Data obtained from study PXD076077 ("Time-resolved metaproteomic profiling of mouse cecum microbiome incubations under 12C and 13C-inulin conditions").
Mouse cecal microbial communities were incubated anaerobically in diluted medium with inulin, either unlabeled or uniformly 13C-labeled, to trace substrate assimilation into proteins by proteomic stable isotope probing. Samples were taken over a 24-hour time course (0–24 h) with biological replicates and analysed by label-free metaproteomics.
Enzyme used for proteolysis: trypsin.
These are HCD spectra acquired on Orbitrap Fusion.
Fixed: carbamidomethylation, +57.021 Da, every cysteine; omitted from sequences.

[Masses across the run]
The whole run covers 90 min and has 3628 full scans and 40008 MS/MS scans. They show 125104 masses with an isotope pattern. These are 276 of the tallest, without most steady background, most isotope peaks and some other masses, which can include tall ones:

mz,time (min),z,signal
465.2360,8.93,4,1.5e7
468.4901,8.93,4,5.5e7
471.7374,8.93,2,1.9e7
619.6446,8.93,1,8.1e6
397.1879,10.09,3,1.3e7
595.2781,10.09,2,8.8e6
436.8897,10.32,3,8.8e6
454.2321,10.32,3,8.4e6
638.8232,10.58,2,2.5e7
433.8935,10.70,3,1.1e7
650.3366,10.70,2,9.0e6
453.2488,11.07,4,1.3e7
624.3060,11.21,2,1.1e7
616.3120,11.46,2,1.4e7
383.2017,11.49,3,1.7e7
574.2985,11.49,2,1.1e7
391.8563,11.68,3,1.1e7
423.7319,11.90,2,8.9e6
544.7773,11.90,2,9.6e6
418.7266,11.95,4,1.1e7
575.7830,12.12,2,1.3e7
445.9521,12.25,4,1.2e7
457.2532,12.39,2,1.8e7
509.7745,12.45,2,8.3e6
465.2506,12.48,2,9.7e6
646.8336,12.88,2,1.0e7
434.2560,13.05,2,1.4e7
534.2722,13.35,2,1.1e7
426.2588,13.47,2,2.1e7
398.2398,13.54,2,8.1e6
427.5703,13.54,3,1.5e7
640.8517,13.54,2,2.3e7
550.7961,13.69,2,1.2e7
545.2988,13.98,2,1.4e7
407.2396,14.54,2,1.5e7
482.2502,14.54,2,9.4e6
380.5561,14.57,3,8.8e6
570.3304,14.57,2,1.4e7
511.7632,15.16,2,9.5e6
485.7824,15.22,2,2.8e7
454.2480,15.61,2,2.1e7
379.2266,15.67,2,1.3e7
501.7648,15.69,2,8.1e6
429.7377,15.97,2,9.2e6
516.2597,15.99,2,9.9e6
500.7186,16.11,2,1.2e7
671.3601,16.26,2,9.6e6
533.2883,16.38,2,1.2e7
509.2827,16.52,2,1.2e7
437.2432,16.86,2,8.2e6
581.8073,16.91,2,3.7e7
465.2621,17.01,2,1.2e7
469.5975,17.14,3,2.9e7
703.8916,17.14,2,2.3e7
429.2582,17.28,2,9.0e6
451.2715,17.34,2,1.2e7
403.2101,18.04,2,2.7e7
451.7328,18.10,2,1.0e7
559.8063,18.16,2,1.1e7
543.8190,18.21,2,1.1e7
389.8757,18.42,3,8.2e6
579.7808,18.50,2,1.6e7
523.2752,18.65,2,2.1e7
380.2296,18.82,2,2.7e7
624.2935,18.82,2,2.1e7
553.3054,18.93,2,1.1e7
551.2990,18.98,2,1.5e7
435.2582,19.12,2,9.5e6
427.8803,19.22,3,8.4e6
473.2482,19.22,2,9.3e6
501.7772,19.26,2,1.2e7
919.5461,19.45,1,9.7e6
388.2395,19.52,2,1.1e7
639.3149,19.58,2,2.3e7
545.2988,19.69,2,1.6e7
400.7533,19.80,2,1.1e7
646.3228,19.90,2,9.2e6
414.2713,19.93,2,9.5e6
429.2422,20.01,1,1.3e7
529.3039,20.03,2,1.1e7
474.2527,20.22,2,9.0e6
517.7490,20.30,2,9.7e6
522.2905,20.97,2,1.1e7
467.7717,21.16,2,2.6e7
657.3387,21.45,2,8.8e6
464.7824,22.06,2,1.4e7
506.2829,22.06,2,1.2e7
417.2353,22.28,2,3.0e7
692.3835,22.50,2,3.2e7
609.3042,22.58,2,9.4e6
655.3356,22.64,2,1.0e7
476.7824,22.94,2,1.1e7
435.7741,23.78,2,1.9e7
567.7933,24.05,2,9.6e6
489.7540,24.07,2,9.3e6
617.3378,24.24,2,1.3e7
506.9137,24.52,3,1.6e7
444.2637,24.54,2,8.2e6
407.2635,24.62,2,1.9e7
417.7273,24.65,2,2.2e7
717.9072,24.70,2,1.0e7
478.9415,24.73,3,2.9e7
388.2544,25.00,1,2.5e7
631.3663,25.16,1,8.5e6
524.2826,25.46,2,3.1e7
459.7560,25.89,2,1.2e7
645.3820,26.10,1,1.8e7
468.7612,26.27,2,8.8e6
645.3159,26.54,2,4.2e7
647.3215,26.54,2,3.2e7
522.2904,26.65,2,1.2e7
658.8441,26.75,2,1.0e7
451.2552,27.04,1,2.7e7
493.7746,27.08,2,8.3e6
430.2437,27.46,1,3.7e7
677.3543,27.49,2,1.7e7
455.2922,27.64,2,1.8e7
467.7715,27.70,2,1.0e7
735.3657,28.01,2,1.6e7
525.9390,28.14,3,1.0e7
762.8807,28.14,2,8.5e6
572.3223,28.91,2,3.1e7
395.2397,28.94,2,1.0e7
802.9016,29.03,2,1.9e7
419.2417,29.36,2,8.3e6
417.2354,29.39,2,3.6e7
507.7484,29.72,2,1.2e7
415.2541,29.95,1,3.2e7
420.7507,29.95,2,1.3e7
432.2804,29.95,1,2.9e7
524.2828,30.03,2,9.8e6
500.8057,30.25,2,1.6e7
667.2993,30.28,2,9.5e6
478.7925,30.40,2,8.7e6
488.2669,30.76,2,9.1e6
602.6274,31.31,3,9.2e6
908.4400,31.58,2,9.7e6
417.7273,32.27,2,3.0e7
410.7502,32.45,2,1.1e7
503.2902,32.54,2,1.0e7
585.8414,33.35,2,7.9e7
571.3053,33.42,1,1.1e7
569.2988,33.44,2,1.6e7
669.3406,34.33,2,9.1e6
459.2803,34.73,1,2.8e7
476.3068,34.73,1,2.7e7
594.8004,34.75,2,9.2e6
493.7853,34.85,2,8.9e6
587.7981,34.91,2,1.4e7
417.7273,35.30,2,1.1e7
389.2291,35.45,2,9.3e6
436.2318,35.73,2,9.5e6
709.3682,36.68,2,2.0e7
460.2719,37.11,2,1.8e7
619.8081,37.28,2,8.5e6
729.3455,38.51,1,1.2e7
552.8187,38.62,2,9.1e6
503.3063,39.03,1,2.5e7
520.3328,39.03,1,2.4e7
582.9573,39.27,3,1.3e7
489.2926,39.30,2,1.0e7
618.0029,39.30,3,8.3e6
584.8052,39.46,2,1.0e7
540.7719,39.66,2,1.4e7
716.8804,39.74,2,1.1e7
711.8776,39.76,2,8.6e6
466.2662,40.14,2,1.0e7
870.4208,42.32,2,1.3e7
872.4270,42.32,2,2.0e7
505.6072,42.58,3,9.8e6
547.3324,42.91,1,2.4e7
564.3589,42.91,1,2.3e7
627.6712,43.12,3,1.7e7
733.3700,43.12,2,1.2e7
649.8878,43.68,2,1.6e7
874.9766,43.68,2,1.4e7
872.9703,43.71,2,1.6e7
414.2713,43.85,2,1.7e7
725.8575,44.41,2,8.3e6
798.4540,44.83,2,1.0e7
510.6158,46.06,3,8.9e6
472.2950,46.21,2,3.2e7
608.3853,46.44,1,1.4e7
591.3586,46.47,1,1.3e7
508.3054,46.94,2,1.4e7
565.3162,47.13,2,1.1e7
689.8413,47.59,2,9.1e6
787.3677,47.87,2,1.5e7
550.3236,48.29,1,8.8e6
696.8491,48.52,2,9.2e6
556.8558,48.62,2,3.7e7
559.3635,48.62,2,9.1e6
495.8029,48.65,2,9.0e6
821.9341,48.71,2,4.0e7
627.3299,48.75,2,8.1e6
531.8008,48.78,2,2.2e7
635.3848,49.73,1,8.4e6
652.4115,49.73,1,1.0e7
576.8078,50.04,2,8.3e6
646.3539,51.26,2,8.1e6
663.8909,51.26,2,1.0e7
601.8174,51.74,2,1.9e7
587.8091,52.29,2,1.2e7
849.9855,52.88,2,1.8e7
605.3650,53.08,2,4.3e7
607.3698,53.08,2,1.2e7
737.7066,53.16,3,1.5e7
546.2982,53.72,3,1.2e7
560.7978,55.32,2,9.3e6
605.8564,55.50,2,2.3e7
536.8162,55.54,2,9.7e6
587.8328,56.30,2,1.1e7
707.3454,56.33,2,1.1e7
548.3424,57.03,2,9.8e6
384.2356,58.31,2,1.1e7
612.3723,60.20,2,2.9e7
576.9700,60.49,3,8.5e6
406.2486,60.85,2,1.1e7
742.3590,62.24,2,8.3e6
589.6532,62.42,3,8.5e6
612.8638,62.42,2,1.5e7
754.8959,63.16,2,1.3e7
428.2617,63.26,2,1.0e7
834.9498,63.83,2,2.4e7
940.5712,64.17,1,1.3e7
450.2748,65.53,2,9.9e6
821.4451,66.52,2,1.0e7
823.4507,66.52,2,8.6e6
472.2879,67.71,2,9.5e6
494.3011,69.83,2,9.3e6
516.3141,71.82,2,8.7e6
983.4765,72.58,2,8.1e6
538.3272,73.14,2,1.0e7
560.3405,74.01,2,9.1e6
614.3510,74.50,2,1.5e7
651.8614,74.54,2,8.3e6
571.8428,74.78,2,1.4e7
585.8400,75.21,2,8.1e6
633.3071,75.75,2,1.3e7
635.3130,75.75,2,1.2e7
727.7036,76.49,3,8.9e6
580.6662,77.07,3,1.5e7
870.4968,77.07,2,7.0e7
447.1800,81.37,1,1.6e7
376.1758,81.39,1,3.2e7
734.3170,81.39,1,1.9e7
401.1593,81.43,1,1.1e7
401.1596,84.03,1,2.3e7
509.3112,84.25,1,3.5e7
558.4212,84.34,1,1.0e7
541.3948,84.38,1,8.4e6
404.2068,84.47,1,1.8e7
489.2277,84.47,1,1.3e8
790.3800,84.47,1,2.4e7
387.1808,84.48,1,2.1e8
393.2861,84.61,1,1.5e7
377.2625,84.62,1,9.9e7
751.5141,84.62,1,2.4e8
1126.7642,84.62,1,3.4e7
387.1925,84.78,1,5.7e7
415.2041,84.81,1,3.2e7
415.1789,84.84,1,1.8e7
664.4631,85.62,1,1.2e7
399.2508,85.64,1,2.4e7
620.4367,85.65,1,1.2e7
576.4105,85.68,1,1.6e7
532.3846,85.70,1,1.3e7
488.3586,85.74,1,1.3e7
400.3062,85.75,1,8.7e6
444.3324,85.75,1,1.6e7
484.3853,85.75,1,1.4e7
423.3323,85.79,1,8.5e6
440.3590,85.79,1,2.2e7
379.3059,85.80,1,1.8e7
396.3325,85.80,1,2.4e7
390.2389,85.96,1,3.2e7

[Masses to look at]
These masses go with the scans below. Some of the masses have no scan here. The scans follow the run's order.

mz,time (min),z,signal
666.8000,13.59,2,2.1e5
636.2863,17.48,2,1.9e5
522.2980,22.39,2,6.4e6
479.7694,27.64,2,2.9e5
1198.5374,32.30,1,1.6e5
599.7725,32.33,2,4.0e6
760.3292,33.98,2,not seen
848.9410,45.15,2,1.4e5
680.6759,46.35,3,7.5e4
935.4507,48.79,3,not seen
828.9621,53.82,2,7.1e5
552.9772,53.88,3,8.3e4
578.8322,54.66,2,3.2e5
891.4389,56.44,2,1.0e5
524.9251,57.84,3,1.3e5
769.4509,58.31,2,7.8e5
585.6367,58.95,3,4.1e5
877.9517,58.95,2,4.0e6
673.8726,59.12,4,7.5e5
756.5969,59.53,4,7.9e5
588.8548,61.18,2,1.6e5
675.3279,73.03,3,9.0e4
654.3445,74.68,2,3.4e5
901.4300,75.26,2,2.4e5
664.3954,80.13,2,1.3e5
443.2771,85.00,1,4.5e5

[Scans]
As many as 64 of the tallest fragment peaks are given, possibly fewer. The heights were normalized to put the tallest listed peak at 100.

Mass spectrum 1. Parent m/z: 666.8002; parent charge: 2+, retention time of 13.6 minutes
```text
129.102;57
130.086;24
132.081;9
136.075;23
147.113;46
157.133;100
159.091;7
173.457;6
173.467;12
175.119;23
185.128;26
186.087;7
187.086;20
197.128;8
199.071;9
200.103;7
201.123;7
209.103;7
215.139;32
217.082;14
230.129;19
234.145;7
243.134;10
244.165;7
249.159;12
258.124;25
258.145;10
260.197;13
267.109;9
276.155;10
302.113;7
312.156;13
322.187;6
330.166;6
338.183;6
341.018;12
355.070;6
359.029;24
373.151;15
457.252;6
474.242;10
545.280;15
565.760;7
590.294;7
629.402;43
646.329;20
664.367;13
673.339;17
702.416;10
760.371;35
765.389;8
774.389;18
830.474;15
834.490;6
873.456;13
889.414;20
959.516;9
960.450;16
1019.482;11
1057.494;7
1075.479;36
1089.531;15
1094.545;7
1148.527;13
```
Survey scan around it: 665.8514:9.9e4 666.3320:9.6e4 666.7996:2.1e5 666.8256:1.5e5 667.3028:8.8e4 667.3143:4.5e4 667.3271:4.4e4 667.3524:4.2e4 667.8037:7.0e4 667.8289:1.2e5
Proposed peptide: AWDADQTAANNR (high)
Explained peaks: y10 at 1075.48 | b2 at 258.12 | y1 at 175.12 | y8 at 889.41 | y6 at 646.33 | a2 at 230.13 | y7 at 774.39 | y9 at 960.45 | b3 at 373.15 | y5 at 545.28 | y4 at 474.24 | imm W at 159.09

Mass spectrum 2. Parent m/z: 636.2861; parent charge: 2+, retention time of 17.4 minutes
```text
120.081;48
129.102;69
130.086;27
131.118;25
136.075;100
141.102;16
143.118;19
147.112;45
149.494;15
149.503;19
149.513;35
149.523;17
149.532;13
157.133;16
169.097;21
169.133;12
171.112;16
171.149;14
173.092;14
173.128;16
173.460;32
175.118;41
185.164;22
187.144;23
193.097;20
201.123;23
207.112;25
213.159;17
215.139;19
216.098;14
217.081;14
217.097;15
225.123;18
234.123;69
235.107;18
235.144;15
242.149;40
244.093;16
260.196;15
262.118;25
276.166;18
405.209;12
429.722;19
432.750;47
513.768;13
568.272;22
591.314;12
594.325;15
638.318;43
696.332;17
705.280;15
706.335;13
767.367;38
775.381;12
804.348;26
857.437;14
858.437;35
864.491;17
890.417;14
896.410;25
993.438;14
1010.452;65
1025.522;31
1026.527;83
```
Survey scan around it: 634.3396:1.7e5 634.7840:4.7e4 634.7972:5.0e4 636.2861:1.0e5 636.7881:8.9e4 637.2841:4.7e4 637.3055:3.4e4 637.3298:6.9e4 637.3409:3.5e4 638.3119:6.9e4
Proposed peptide: NFNEAQYETR (high)
Explained peaks: imm Y at 136.08 | a2 at 234.12 | y8 at 1010.45 | imm F at 120.08 | y1 at 175.12 | y6 at 767.37 | b2 at 262.12 | y7 at 896.41 | y4 at 568.27 | y2 at 276.17 | y5 at 696.33 | y3 at 405.21

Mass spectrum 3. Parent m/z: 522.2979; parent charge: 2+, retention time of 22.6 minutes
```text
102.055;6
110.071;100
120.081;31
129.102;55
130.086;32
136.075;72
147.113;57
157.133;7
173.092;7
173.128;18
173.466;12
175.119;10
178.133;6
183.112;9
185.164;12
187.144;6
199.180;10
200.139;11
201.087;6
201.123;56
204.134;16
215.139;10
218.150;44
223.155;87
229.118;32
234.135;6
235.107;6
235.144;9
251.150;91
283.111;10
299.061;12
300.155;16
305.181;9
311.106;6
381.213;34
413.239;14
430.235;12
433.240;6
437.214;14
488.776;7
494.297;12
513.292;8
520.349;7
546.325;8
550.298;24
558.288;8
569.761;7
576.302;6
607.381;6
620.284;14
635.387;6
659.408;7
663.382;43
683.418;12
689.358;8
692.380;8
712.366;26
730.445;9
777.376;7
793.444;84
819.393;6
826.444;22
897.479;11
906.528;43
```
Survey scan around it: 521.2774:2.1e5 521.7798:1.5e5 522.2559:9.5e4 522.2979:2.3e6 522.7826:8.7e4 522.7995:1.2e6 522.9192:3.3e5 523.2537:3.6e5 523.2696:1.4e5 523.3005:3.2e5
Proposed peptide: none found

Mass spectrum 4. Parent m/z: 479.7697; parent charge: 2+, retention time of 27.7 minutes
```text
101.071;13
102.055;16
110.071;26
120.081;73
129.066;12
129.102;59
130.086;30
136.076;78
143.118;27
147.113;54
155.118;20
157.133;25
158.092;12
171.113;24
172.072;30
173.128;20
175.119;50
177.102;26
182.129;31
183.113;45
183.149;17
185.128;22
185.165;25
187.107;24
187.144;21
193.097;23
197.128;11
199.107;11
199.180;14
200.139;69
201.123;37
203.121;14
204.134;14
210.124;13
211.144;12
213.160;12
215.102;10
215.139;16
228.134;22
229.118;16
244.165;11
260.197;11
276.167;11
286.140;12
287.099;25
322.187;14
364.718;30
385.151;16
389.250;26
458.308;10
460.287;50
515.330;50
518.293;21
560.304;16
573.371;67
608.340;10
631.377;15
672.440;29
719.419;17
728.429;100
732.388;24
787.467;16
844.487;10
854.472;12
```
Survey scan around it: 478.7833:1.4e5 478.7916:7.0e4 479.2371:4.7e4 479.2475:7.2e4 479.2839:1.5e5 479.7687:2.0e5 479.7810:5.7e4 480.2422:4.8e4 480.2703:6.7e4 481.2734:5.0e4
Proposed peptide: NGDVLALTR (high)
Explained peaks: y5 at 573.37 | y1 at 175.12 | y4 at 460.29 | b2 at 172.07 | y6 at 672.44 | y3 at 389.25 | b3 at 287.10 | y7 at 787.47 | y1-17 at 158.09 | y2 at 276.17 | y8 at 844.49

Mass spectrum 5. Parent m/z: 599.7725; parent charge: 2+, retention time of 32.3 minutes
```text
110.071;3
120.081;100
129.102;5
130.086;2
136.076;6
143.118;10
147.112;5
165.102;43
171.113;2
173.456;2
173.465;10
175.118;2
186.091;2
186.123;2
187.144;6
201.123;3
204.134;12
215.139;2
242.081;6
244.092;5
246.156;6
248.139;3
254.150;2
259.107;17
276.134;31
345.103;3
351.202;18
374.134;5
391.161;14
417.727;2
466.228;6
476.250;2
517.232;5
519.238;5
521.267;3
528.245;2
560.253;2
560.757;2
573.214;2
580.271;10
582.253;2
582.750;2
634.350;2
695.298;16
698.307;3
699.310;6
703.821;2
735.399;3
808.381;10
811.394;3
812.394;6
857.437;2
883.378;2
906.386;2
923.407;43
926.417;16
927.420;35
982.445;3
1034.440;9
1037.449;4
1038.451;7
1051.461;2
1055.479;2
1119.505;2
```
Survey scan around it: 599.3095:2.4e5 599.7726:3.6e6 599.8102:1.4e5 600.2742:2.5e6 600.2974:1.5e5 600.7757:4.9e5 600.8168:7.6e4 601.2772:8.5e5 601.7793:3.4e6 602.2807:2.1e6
Proposed peptide: FQDIDNDFGK (high)
Explained peaks: imm F at 120.08 | y8 at 923.41 | b2 at 276.13 | y3 at 351.20 | b2-17 at 259.11 | y6 at 695.30 | b3 at 391.16 | y2 at 204.13 | y7 at 808.38 | y5 at 580.27 | y4 at 466.23 | y1-18 at 129.10 | y1 at 147.11 | int QD at 244.09 | y9-18^2+ at 517.23 | b3-17 at 374.13 | int DND at 345.10 | a2 at 248.14 | y9 at 1051.46 | y1-17 at 130.09 | y2-18 at 186.12 | y8-17 at 906.39

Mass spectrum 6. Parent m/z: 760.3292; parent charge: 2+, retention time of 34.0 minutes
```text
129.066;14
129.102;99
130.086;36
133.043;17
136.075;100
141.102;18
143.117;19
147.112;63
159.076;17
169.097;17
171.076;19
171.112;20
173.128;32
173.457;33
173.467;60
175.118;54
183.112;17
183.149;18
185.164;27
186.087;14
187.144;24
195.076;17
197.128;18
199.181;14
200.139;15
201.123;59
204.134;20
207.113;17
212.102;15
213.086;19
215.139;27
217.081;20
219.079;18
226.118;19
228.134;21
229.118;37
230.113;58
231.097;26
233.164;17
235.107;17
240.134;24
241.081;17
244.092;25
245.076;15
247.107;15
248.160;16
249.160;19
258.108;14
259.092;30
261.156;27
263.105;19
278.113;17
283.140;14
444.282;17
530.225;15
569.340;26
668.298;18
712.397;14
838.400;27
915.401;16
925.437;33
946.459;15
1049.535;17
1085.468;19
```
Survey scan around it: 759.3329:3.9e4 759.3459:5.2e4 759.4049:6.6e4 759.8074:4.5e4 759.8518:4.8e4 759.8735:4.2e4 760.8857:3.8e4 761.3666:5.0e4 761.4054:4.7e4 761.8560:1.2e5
Proposed peptide: ETGFCSGIENYSR (high)
Explained peaks: imm Y at 136.08 | y1 at 175.12 | y8 at 925.44 | y7 at 838.40 | b2 at 231.10 | y9 at 1085.47 | b2-18 at 213.09 | y5 at 668.30 | imm C(cam) at 133.04

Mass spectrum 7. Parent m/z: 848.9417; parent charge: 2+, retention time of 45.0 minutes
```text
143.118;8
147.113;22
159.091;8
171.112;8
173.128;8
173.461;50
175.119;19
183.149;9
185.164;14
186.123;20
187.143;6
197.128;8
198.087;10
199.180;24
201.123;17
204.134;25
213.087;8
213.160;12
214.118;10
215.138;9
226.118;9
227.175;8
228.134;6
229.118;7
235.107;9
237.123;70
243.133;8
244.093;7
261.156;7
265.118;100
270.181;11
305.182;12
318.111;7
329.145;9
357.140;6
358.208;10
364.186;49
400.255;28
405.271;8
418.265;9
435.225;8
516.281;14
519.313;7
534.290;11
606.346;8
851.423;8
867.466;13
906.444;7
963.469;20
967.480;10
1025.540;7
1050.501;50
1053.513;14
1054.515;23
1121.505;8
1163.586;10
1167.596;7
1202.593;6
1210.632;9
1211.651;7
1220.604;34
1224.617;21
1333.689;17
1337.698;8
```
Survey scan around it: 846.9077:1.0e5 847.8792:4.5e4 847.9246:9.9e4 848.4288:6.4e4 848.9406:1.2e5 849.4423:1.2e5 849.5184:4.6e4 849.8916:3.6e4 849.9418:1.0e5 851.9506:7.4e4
Proposed peptide: TYVLGISGGQDSTLTGK (high)
Explained peaks: b2 at 265.12 | a2 at 237.12 | y11 at 1050.50 | b3 at 364.19 | y13 at 1220.60 | y4-18 at 400.26 | y2 at 204.13 | y1 at 147.11 | y2-18 at 186.12 | y10 at 963.47 | int IS at 201.12 | y14 at 1333.69 | int VL-28 at 185.16 | b5-18 at 516.28 | int VL at 213.16 | y3 at 305.18 | b5 at 534.29 | int VLG at 270.18 | y12 at 1163.59 | int TL at 215.14 | y4 at 418.27 | int TL-18 at 197.13 | y6 at 606.35 | int LG-28 at 143.12 | int IS-28 at 173.13 | int LG at 171.11 | int QD at 244.09 | y9 at 906.44 | y5 at 519.31 | y13-18 at 1202.59 | int TL-28 at 187.14

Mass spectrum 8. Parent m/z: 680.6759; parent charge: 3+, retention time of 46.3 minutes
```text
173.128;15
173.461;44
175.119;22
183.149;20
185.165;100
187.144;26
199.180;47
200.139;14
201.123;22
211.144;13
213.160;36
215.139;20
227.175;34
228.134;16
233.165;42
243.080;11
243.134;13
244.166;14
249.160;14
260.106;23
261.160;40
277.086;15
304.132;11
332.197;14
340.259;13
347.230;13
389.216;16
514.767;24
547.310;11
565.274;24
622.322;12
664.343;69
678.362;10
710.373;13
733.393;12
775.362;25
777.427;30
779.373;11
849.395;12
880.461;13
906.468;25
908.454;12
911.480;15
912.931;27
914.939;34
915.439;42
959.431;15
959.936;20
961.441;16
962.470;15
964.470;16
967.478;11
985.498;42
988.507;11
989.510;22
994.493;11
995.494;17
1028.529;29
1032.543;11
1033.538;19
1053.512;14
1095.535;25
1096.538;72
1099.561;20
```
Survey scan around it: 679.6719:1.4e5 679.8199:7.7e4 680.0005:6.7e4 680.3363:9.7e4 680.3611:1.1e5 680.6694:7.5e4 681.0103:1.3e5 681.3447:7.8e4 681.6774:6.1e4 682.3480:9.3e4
Proposed peptide: IVDENDGELDKVYAETVK at M+3 (medium)
Explained peaks: a2 at 185.17 | b2 at 213.16 | y16^2+ at 912.93 | y17^2+ at 962.47 | y3 at 347.23 | y6 at 710.37 | y5 at 547.31

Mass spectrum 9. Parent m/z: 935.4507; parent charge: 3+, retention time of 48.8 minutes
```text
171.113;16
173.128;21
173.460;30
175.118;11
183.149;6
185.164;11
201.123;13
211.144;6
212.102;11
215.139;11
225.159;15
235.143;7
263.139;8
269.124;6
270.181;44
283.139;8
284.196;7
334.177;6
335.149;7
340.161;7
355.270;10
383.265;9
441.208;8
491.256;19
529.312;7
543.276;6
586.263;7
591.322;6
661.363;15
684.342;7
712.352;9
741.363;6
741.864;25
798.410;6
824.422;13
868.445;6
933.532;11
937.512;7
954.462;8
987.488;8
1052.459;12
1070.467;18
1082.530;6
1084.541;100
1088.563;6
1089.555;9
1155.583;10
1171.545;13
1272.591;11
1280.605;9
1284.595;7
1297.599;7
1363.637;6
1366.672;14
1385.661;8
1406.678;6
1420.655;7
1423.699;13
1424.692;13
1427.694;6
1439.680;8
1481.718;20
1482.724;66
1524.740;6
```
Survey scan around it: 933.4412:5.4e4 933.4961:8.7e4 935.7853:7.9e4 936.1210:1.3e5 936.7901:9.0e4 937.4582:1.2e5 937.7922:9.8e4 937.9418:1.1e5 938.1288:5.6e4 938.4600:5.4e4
Proposed peptide: ANQVHNFDGSPLTGPNAPYYGISTQR (fairly high)
Explained peaks: y9 at 1084.54 | y4 at 491.26 | b10 at 1070.47 | y6 at 661.36 | y12 at 1366.67 | y7 at 824.42 | y13 M+1 at 1424.69 | y13 at 1423.70 | b10-18 at 1052.46 | y1 at 175.12 | y10 at 1155.58 | b12 at 1280.61 | y13^2+ at 712.35 | int PNA at 283.14 | y8 at 987.49 | int GPNA at 340.16 | b14-18 at 1420.66 | b13-18 at 1363.64 | y13-17 at 1406.68 | int YGI at 334.18 | y14 at 1524.74 | int GPN at 269.12

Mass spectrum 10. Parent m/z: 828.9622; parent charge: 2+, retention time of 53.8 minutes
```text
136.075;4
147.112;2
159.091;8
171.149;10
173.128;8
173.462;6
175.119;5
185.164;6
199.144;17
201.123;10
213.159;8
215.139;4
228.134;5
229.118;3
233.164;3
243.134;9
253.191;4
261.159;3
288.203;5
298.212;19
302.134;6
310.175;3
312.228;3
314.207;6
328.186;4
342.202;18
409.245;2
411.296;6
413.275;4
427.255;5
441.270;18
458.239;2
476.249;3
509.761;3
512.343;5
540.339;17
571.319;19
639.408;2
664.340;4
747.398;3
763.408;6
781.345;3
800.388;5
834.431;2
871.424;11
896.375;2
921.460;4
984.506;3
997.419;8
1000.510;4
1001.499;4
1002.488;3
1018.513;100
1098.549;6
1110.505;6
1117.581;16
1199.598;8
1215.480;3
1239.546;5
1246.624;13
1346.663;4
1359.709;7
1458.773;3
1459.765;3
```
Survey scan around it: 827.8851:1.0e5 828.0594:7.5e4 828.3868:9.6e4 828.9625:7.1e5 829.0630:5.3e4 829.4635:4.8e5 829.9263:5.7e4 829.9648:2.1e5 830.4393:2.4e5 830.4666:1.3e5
Proposed peptide: VVVLEVPSSGSVSELR (high)
Explained peaks: y10 at 1018.51 | b3 at 298.21 | int VLE at 342.20 | int VVLE at 441.27 | b5 at 540.34 | b2 at 199.14 | y11 at 1117.58 | y12 at 1246.62 | int EV-28 at 201.12 | a2 at 171.15 | int LE at 243.13 | int VL at 213.16 | y13 at 1359.71 | b4 at 411.30 | int VL-28 at 185.16 | y1 at 175.12 | y2 at 288.20 | a5 at 512.34 | y10-18 at 1000.51 | int LE-28 at 215.14 | y9 at 921.46 | y10^2+ at 509.76 | y14 M+1 at 1459.77 | int VVL at 312.23 | y14 at 1458.77 | y7 at 747.40 | int EV at 229.12 | b6 at 639.41 | y8 at 834.43

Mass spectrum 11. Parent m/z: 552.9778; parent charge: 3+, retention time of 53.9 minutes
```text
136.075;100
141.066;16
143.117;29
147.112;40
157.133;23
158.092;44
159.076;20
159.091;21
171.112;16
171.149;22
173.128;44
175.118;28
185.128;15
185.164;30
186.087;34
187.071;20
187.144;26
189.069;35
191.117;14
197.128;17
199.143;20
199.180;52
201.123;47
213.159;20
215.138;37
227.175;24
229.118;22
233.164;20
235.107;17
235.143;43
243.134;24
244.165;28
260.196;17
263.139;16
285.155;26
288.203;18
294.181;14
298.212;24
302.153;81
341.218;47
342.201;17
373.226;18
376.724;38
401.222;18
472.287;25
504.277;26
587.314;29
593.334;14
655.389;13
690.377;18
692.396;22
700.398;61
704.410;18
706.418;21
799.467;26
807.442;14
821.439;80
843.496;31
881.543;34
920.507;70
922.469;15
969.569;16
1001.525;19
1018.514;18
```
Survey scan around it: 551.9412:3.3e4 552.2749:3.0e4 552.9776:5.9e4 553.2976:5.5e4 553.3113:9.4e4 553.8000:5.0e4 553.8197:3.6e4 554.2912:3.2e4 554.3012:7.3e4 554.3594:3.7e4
Same neutral mass as scan 10, at another charge and at about the same time. Shared peaks include that scan's b2, b3, y1, y2 and y10.
Proposed peptide: VVVLEVPSSGSVSELR (fairly high)
Explained peaks: y1-17 at 158.09 | y1 at 175.12 | y4 at 504.28 | b3 at 298.21 | a2 at 171.15 | b2 at 199.14 | y10 at 1018.51 | y2 at 288.20 | y6 at 690.38

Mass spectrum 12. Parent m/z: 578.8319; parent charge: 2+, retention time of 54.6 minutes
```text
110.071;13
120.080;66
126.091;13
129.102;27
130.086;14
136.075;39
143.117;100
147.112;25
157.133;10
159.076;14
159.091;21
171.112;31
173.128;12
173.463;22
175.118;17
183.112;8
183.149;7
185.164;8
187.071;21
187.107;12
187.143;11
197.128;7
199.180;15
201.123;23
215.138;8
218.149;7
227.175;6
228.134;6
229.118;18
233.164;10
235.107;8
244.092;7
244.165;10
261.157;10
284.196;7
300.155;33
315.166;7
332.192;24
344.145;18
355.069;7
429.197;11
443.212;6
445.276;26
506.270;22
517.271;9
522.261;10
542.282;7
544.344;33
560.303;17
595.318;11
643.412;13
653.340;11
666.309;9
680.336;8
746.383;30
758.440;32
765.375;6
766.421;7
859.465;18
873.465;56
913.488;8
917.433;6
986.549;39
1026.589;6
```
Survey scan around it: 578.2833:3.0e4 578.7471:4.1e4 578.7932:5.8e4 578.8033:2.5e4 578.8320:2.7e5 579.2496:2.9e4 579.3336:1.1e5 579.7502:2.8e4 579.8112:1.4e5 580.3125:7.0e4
Proposed peptide: GILDDVVINAK (high)
Explained peaks: a2 at 143.12 | y8 at 873.47 | y9 at 986.55 | y5 at 544.34 | y7 at 758.44 | b2 at 171.11 | y1-18 at 129.10 | y4 at 445.28 | y1 at 147.11 | y3 at 332.19 | y2-17 at 201.12 | int LDD at 344.15 | y1-17 at 130.09 | y6 at 643.41 | int DDVV at 429.20 | y2 at 218.15 | b3 at 284.20 | y3-17 at 315.17 | int LDDV at 443.21
Another precursor seems to contribute: DALLWAVENK/2 at m/z 579.81, with b2 at 187.07 | y2 at 261.16 | b3 at 300.16 | y5 at 560.30 | y6 at 746.38 | y7 at 859.47

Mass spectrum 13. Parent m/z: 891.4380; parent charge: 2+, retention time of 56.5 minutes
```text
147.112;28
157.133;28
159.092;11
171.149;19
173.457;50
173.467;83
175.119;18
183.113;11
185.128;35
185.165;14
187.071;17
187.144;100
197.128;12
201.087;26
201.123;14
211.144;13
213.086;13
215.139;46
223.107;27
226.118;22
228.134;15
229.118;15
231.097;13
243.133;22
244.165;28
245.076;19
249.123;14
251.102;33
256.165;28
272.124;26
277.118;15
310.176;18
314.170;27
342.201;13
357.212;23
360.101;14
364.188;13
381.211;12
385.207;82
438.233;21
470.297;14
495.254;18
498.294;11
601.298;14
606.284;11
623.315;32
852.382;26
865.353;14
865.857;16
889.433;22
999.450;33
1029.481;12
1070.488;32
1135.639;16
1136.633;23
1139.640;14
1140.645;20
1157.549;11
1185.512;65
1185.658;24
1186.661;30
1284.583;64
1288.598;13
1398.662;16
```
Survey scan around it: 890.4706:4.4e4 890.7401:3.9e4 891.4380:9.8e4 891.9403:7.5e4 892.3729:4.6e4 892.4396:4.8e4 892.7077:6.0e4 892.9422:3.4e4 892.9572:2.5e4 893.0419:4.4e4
Proposed peptide: LAAEIVDAFNDQGGAYK (high)
Explained peaks: b4 at 385.21 | y11 at 1185.51 | y12 at 1284.58 | b2 at 185.13 | y9 at 999.45 | y6 at 623.32 | y10 at 1070.49 | y1 at 147.11 | a2 at 157.13 | b3 at 256.17 | int AEI at 314.17 | y8 at 852.38 | int AAE at 272.12 | a4 at 357.21 | y4 at 438.23 | y2 at 310.18 | y5 at 495.25 | a5 at 470.30 | int EIV at 342.20 | y3-17 at 364.19 | y3 at 381.21 | y6-17 at 606.28 | b5 at 498.29

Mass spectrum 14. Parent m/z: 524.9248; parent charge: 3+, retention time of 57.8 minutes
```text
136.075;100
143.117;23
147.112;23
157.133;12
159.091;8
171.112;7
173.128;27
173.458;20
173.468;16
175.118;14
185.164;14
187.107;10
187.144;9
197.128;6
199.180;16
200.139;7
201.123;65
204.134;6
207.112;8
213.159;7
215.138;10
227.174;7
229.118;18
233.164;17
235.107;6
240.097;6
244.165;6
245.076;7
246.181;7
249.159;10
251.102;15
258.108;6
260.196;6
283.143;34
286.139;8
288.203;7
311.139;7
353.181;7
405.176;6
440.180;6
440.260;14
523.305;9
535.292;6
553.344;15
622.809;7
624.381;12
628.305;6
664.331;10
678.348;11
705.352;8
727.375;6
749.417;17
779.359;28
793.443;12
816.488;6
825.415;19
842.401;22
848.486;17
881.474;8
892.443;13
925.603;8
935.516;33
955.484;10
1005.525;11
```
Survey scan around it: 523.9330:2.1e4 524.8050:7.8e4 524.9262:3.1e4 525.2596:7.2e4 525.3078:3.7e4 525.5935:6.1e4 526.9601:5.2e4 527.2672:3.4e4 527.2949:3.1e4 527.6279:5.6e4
Proposed peptide: YFEQLIDEMKEK (high)
Explained peaks: imm Y at 136.08 | a2 at 283.14 | y6 at 779.36 | y1 at 147.11 | y7 at 892.44 | y8 at 1005.53 | y5 at 664.33 | y11^2+ at 705.35 | y10-18^2+ at 622.81 | b2 at 311.14 | b3 at 440.18 | int FEQ at 405.18 | y4 at 535.29

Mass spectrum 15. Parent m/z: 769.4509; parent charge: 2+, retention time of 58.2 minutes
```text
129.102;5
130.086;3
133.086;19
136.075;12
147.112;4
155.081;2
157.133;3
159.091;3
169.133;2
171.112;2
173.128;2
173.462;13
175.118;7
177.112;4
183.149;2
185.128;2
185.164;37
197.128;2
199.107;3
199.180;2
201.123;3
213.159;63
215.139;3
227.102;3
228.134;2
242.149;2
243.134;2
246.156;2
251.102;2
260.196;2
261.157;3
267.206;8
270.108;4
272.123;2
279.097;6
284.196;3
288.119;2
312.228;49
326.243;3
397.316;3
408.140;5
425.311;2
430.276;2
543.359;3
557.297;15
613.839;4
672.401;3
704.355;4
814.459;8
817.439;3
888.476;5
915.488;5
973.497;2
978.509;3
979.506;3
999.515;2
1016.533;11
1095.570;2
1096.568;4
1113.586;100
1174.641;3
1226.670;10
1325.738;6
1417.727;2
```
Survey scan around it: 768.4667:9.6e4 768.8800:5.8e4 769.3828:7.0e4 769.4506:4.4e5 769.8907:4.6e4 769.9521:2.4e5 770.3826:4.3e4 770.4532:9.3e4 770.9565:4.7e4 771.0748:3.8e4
Proposed peptide: VLVIPTNEELAIAR (high)
Explained peaks: y10 at 1113.59 | b2 at 213.16 | b3 at 312.23 | a2 at 185.16 | y10^2+ at 557.30 | y9 at 1016.53 | y11 at 1226.67 | y1 at 175.12 | y12 at 1325.74 | y8 at 915.49 | y11^2+ at 613.84 | y10-17 at 1096.57 | int PT at 199.11 | a4 at 397.32 | y5 at 543.36 | b9-17 M+1 at 979.51 | int LVI at 326.24 | int EL-28 at 215.14 | y6 at 672.40 | b9-17 at 978.51 | int LA-28 at 157.13 | b4 at 425.31 | y4 at 430.28 | int PT-28 at 171.11 | y10-18 at 1095.57 | int LA at 185.13 | int EL at 243.13 | y9-17 at 999.52 | y2 at 246.16

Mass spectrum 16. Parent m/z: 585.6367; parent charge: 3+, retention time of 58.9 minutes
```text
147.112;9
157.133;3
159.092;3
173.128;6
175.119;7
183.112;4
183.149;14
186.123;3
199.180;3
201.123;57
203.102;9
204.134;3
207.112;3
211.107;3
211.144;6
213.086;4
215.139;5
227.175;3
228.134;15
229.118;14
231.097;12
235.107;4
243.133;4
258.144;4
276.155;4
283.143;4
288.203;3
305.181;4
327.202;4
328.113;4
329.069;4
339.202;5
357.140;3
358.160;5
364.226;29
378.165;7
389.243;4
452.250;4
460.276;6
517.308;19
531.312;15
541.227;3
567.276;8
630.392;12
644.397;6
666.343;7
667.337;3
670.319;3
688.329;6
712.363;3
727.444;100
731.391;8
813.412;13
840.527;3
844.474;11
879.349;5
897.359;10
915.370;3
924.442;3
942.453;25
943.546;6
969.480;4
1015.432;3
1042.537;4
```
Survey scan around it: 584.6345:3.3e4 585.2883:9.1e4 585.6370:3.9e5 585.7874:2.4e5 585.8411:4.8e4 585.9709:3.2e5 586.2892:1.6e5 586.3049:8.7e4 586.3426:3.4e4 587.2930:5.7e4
Proposed peptide: TEFYSEGTIPLQTLR (high)
Explained peaks: y6 at 727.44 | y6^2+ at 364.23 | y4 at 517.31 | y5 at 630.39 | b2 at 231.10 | b8-18 at 897.36 | a2 at 203.10 | b3 at 378.17 | y1 at 175.12 | int PLQ at 339.20 | b2-18 at 213.09 | b4 at 541.23 | y3-18^2+ at 186.12 | b8 at 915.37 | y2 at 288.20 | y7 at 840.53
Another precursor seems to contribute: LNVIDNLLEK/2 at m/z 585.84, with y1 at 147.11 | b2 at 228.13 | y2 at 276.16 | b3 at 327.20 | y6 at 731.39 | y7 at 844.47 | y8 at 943.55

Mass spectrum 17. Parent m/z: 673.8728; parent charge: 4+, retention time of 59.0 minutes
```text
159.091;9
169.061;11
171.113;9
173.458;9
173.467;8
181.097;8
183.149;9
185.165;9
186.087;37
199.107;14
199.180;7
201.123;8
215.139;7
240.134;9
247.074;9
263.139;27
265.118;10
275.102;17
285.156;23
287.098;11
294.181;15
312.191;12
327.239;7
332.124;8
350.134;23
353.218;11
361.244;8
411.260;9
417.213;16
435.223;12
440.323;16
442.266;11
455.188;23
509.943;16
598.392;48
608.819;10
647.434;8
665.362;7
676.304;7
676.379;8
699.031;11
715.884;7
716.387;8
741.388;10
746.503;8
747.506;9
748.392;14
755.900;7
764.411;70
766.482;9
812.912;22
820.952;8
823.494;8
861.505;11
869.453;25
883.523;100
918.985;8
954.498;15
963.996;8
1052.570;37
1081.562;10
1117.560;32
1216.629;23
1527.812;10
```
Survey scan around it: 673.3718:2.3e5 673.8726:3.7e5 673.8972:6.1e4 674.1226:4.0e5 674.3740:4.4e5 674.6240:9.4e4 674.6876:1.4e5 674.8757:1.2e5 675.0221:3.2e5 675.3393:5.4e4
Proposed peptide: KVVISAPAGNDLPTIVYNVNHETLK (high)
Explained peaks: y13^2+ at 764.41 | b6 at 598.39 | b11 at 1052.57 | y9 at 1117.56 | y15-18^2+ at 869.45 | y10 at 1216.63 | int PAGND at 455.19 | b4 at 440.32 | y13^3+ at 509.94 | int LPT-18 at 294.18 | y8 at 954.50 | int LPT at 312.19 | y19^3+ at 699.03 | int GND at 287.10 | y6 at 741.39 | y13 at 1527.81 | y10^2+ at 608.82 | b8 at 766.48 | int PTIV at 411.26 | int APA at 240.13 | y12^2+ M+1 at 716.39 | y17^2+ at 964.00 | y14^2+ at 820.95 | y3 at 361.24 | y11^2+ at 665.36 | y12^2+ at 715.88 | b3 at 327.24 | y13-17^2+ at 755.90

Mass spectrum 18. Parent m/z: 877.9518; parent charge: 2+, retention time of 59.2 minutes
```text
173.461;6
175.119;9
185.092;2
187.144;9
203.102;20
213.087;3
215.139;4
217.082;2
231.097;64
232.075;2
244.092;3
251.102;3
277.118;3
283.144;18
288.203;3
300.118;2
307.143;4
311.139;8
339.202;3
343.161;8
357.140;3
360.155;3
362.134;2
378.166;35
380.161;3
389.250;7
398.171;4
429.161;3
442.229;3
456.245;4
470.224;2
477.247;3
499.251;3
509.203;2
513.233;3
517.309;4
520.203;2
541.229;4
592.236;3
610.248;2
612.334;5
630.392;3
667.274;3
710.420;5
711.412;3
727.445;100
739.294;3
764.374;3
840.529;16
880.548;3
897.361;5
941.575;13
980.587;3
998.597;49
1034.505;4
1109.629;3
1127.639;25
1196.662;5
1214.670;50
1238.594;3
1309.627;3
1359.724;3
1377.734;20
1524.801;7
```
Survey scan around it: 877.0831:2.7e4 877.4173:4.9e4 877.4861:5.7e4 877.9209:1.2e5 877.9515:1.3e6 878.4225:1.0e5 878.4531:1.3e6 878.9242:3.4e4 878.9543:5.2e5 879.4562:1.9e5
Same neutral mass as scan 16, in a different charge state and at about the same time. Recurring here: scan 16's b3, b4, y1, y2, y4, y5, y6 and y7.
Proposed peptide: TEFYSEGTIPLQTLR (high)
Explained peaks: y6 at 727.45 | b2 at 231.10 | y11 at 1214.67 | y9 at 998.60 | b3 at 378.17 | y10 at 1127.64 | a2 at 203.10 | y12 at 1377.73 | int FY-28 at 283.14 | y7 at 840.53 | y8 at 941.58 | y1 at 175.12 | int TI-28 at 187.14 | int FY at 311.14 | y3 at 389.25 | y13 at 1524.80 | y11-18 at 1196.66 | b8-18 at 897.36 | y6-17 at 710.42 | int FYS at 398.17 | int TI at 215.14 | y4 at 517.31 | b4 at 541.23 | a4 at 513.23 | b11 at 1238.59 | int FYS-18 at 380.16 | y9-18 at 980.59 | y10-18 at 1109.63 | b2-18 at 213.09 | int PLQ at 339.20 | b3-18 at 360.16 | int EF at 277.12 | int YS at 251.10 | y12-18 at 1359.72 | y2 at 288.20 | b6-18 at 739.29 | y5 at 630.39 | int SE at 217.08 | b5-18 at 610.25

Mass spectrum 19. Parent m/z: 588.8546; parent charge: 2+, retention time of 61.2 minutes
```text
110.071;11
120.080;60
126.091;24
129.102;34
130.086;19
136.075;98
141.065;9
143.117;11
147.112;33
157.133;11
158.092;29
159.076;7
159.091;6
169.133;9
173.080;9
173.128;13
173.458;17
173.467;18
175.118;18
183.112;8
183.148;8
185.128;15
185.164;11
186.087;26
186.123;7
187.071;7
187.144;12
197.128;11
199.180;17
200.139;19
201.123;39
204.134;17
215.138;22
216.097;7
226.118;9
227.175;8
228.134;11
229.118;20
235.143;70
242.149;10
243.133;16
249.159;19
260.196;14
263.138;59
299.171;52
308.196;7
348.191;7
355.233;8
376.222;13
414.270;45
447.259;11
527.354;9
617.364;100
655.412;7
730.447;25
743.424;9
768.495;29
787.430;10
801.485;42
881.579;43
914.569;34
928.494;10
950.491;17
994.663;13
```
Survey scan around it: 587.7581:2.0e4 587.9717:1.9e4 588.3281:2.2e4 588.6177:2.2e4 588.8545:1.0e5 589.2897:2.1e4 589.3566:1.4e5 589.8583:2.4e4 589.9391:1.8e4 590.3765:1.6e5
Proposed peptide: VYIALPPLYK (high)
Explained peaks: y5 at 617.36 | imm Y at 136.08 | a2 at 235.14 | b2 at 263.14 | y7 at 801.49 | y8 at 914.57 | y1-18 at 129.10 | y1 at 147.11 | y6 at 730.45 | y1-17 at 130.09 | b3 at 376.22 | b4 at 447.26 | int YIA at 348.19 | int LPP at 308.20

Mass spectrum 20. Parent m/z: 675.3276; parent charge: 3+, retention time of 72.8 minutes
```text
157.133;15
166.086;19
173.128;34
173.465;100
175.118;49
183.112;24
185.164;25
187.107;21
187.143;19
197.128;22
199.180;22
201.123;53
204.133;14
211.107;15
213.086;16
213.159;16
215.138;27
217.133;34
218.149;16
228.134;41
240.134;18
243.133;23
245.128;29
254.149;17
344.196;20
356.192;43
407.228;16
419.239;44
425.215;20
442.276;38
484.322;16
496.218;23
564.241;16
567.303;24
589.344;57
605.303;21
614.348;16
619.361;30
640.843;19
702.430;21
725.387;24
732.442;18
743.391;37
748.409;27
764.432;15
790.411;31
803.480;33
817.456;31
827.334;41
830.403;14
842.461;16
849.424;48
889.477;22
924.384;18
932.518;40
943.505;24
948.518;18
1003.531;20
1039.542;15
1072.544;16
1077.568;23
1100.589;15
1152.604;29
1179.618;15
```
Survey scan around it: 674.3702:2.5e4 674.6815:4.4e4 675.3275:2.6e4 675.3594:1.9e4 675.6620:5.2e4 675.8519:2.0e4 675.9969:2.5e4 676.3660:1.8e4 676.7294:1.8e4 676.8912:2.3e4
Proposed peptide: M[Oxidation]AIHQDDPPWDIFGIPR (high)
Explained peaks: y5 at 589.34 | y1 at 175.12 | b7 at 827.33 | y4 at 442.28 | y7 at 817.46 | y6 at 702.43 | y8 at 1003.53 | b8 at 924.38 | y10-18 at 1179.62 | y9 at 1100.59

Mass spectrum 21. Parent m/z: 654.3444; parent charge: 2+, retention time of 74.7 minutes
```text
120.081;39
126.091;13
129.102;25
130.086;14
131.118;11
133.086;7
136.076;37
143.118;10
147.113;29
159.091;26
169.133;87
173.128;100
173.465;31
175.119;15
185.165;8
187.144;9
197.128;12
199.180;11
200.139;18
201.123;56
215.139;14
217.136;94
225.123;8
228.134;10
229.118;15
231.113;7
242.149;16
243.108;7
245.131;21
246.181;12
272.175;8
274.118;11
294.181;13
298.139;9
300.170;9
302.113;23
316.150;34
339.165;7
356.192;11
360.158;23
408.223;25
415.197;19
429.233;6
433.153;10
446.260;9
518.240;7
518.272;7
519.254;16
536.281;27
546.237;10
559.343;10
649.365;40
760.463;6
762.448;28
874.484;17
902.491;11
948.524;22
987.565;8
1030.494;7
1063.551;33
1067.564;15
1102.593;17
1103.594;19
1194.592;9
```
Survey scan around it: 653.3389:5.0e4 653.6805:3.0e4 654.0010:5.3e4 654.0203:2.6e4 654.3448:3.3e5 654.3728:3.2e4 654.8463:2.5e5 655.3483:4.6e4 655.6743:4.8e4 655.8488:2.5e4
Proposed peptide: IMDWLIQNFK (high)
Explained peaks: a2 at 217.14 | y5 at 649.37 | imm F at 120.08 | y8 at 1063.55 | y1 at 147.11 | y6 at 762.45 | y4 at 536.28 | imm W at 159.09 | y3 at 408.22 | y1-18 at 129.10 | b3 at 360.16 | y7 at 948.52 | b2 at 245.13 | int DWL at 415.20 | y4-17 at 519.25 | y1-17 at 130.09 | y2 at 294.18 | int IQN at 356.19 | b4 at 546.24 | int MDW at 433.15 | y9 at 1194.59 | y4-18 at 518.27 | a4 at 518.24

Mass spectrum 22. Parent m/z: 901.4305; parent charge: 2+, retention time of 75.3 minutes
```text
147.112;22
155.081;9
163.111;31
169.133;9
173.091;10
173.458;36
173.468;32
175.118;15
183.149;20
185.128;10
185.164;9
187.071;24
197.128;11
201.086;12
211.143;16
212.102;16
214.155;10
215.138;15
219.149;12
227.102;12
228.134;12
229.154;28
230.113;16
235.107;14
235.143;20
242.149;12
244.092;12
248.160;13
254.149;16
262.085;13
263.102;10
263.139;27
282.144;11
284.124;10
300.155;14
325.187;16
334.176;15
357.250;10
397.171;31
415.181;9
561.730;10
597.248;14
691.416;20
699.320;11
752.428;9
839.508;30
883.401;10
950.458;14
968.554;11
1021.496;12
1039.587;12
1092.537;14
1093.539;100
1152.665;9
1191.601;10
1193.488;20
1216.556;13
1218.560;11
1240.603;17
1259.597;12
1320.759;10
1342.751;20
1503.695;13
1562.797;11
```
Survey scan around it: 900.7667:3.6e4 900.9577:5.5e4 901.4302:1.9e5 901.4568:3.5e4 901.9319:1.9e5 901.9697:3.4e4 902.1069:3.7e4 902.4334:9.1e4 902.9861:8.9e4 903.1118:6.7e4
Proposed peptide: no reliable match

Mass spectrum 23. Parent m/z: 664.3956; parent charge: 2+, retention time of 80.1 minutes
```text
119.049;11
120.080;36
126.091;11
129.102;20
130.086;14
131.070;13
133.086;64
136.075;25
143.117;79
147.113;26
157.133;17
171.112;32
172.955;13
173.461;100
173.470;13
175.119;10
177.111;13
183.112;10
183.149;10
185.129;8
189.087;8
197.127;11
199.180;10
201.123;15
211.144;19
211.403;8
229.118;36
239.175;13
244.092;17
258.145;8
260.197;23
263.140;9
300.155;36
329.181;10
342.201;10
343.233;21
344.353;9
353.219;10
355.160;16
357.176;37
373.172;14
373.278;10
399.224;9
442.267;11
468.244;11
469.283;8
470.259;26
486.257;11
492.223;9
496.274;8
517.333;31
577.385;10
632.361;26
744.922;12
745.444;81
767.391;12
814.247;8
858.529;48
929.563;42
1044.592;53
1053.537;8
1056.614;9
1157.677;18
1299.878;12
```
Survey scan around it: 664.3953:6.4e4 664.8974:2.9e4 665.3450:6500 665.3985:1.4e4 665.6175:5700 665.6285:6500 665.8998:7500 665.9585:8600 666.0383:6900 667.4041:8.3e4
Proposed peptide: GIIDAILDGSILK (high)
Explained peaks: y7 at 745.44 | a2 at 143.12 | y10 at 1044.59 | y8 at 858.53 | y9 at 929.56 | int IDA at 300.16 | b2 at 171.11 | y5 at 517.33 | y1 at 147.11 | y6 at 632.36 | b5 at 470.26 | y2 at 260.20 | y1-18 at 129.10 | y11 at 1157.68 | y1-17 at 130.09 | int LDGS at 373.17 | a5 at 442.27 | int IID at 342.20 | y3 at 373.28 | b4 at 399.22 | int GSI at 258.15

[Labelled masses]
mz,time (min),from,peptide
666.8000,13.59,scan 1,AWDADQTAANNR
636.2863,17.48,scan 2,NFNEAQYETR
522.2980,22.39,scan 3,unassigned
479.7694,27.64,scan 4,NGDVLALTR
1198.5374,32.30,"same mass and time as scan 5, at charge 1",FQDIDNDFGK
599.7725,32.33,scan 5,FQDIDNDFGK
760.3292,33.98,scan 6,ETGFCSGIENYSR
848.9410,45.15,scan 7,TYVLGISGGQDSTLTGK
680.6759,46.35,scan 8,IVDENDGELDKVYAETVK at M+3 (uncertain)
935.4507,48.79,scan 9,ANQVHNFDGSPLTGPNAPYYGISTQR
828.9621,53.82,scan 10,VVVLEVPSSGSVSELR
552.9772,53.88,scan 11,VVVLEVPSSGSVSELR
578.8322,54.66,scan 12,GILDDVVINAK
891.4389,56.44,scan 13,LAAEIVDAFNDQGGAYK
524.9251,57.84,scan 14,YFEQLIDEMKEK
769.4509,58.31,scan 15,VLVIPTNEELAIAR
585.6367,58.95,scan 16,TEFYSEGTIPLQTLR
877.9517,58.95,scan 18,TEFYSEGTIPLQTLR
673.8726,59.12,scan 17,KVVISAPAGNDLPTIVYNVNHETLK
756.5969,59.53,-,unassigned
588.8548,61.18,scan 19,VYIALPPLYK
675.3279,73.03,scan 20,M[Oxidation]AIHQDDPPWDIFGIPR
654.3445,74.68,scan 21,IMDWLIQNFK
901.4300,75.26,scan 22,unassigned
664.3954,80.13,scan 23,GIIDAILDGSILK
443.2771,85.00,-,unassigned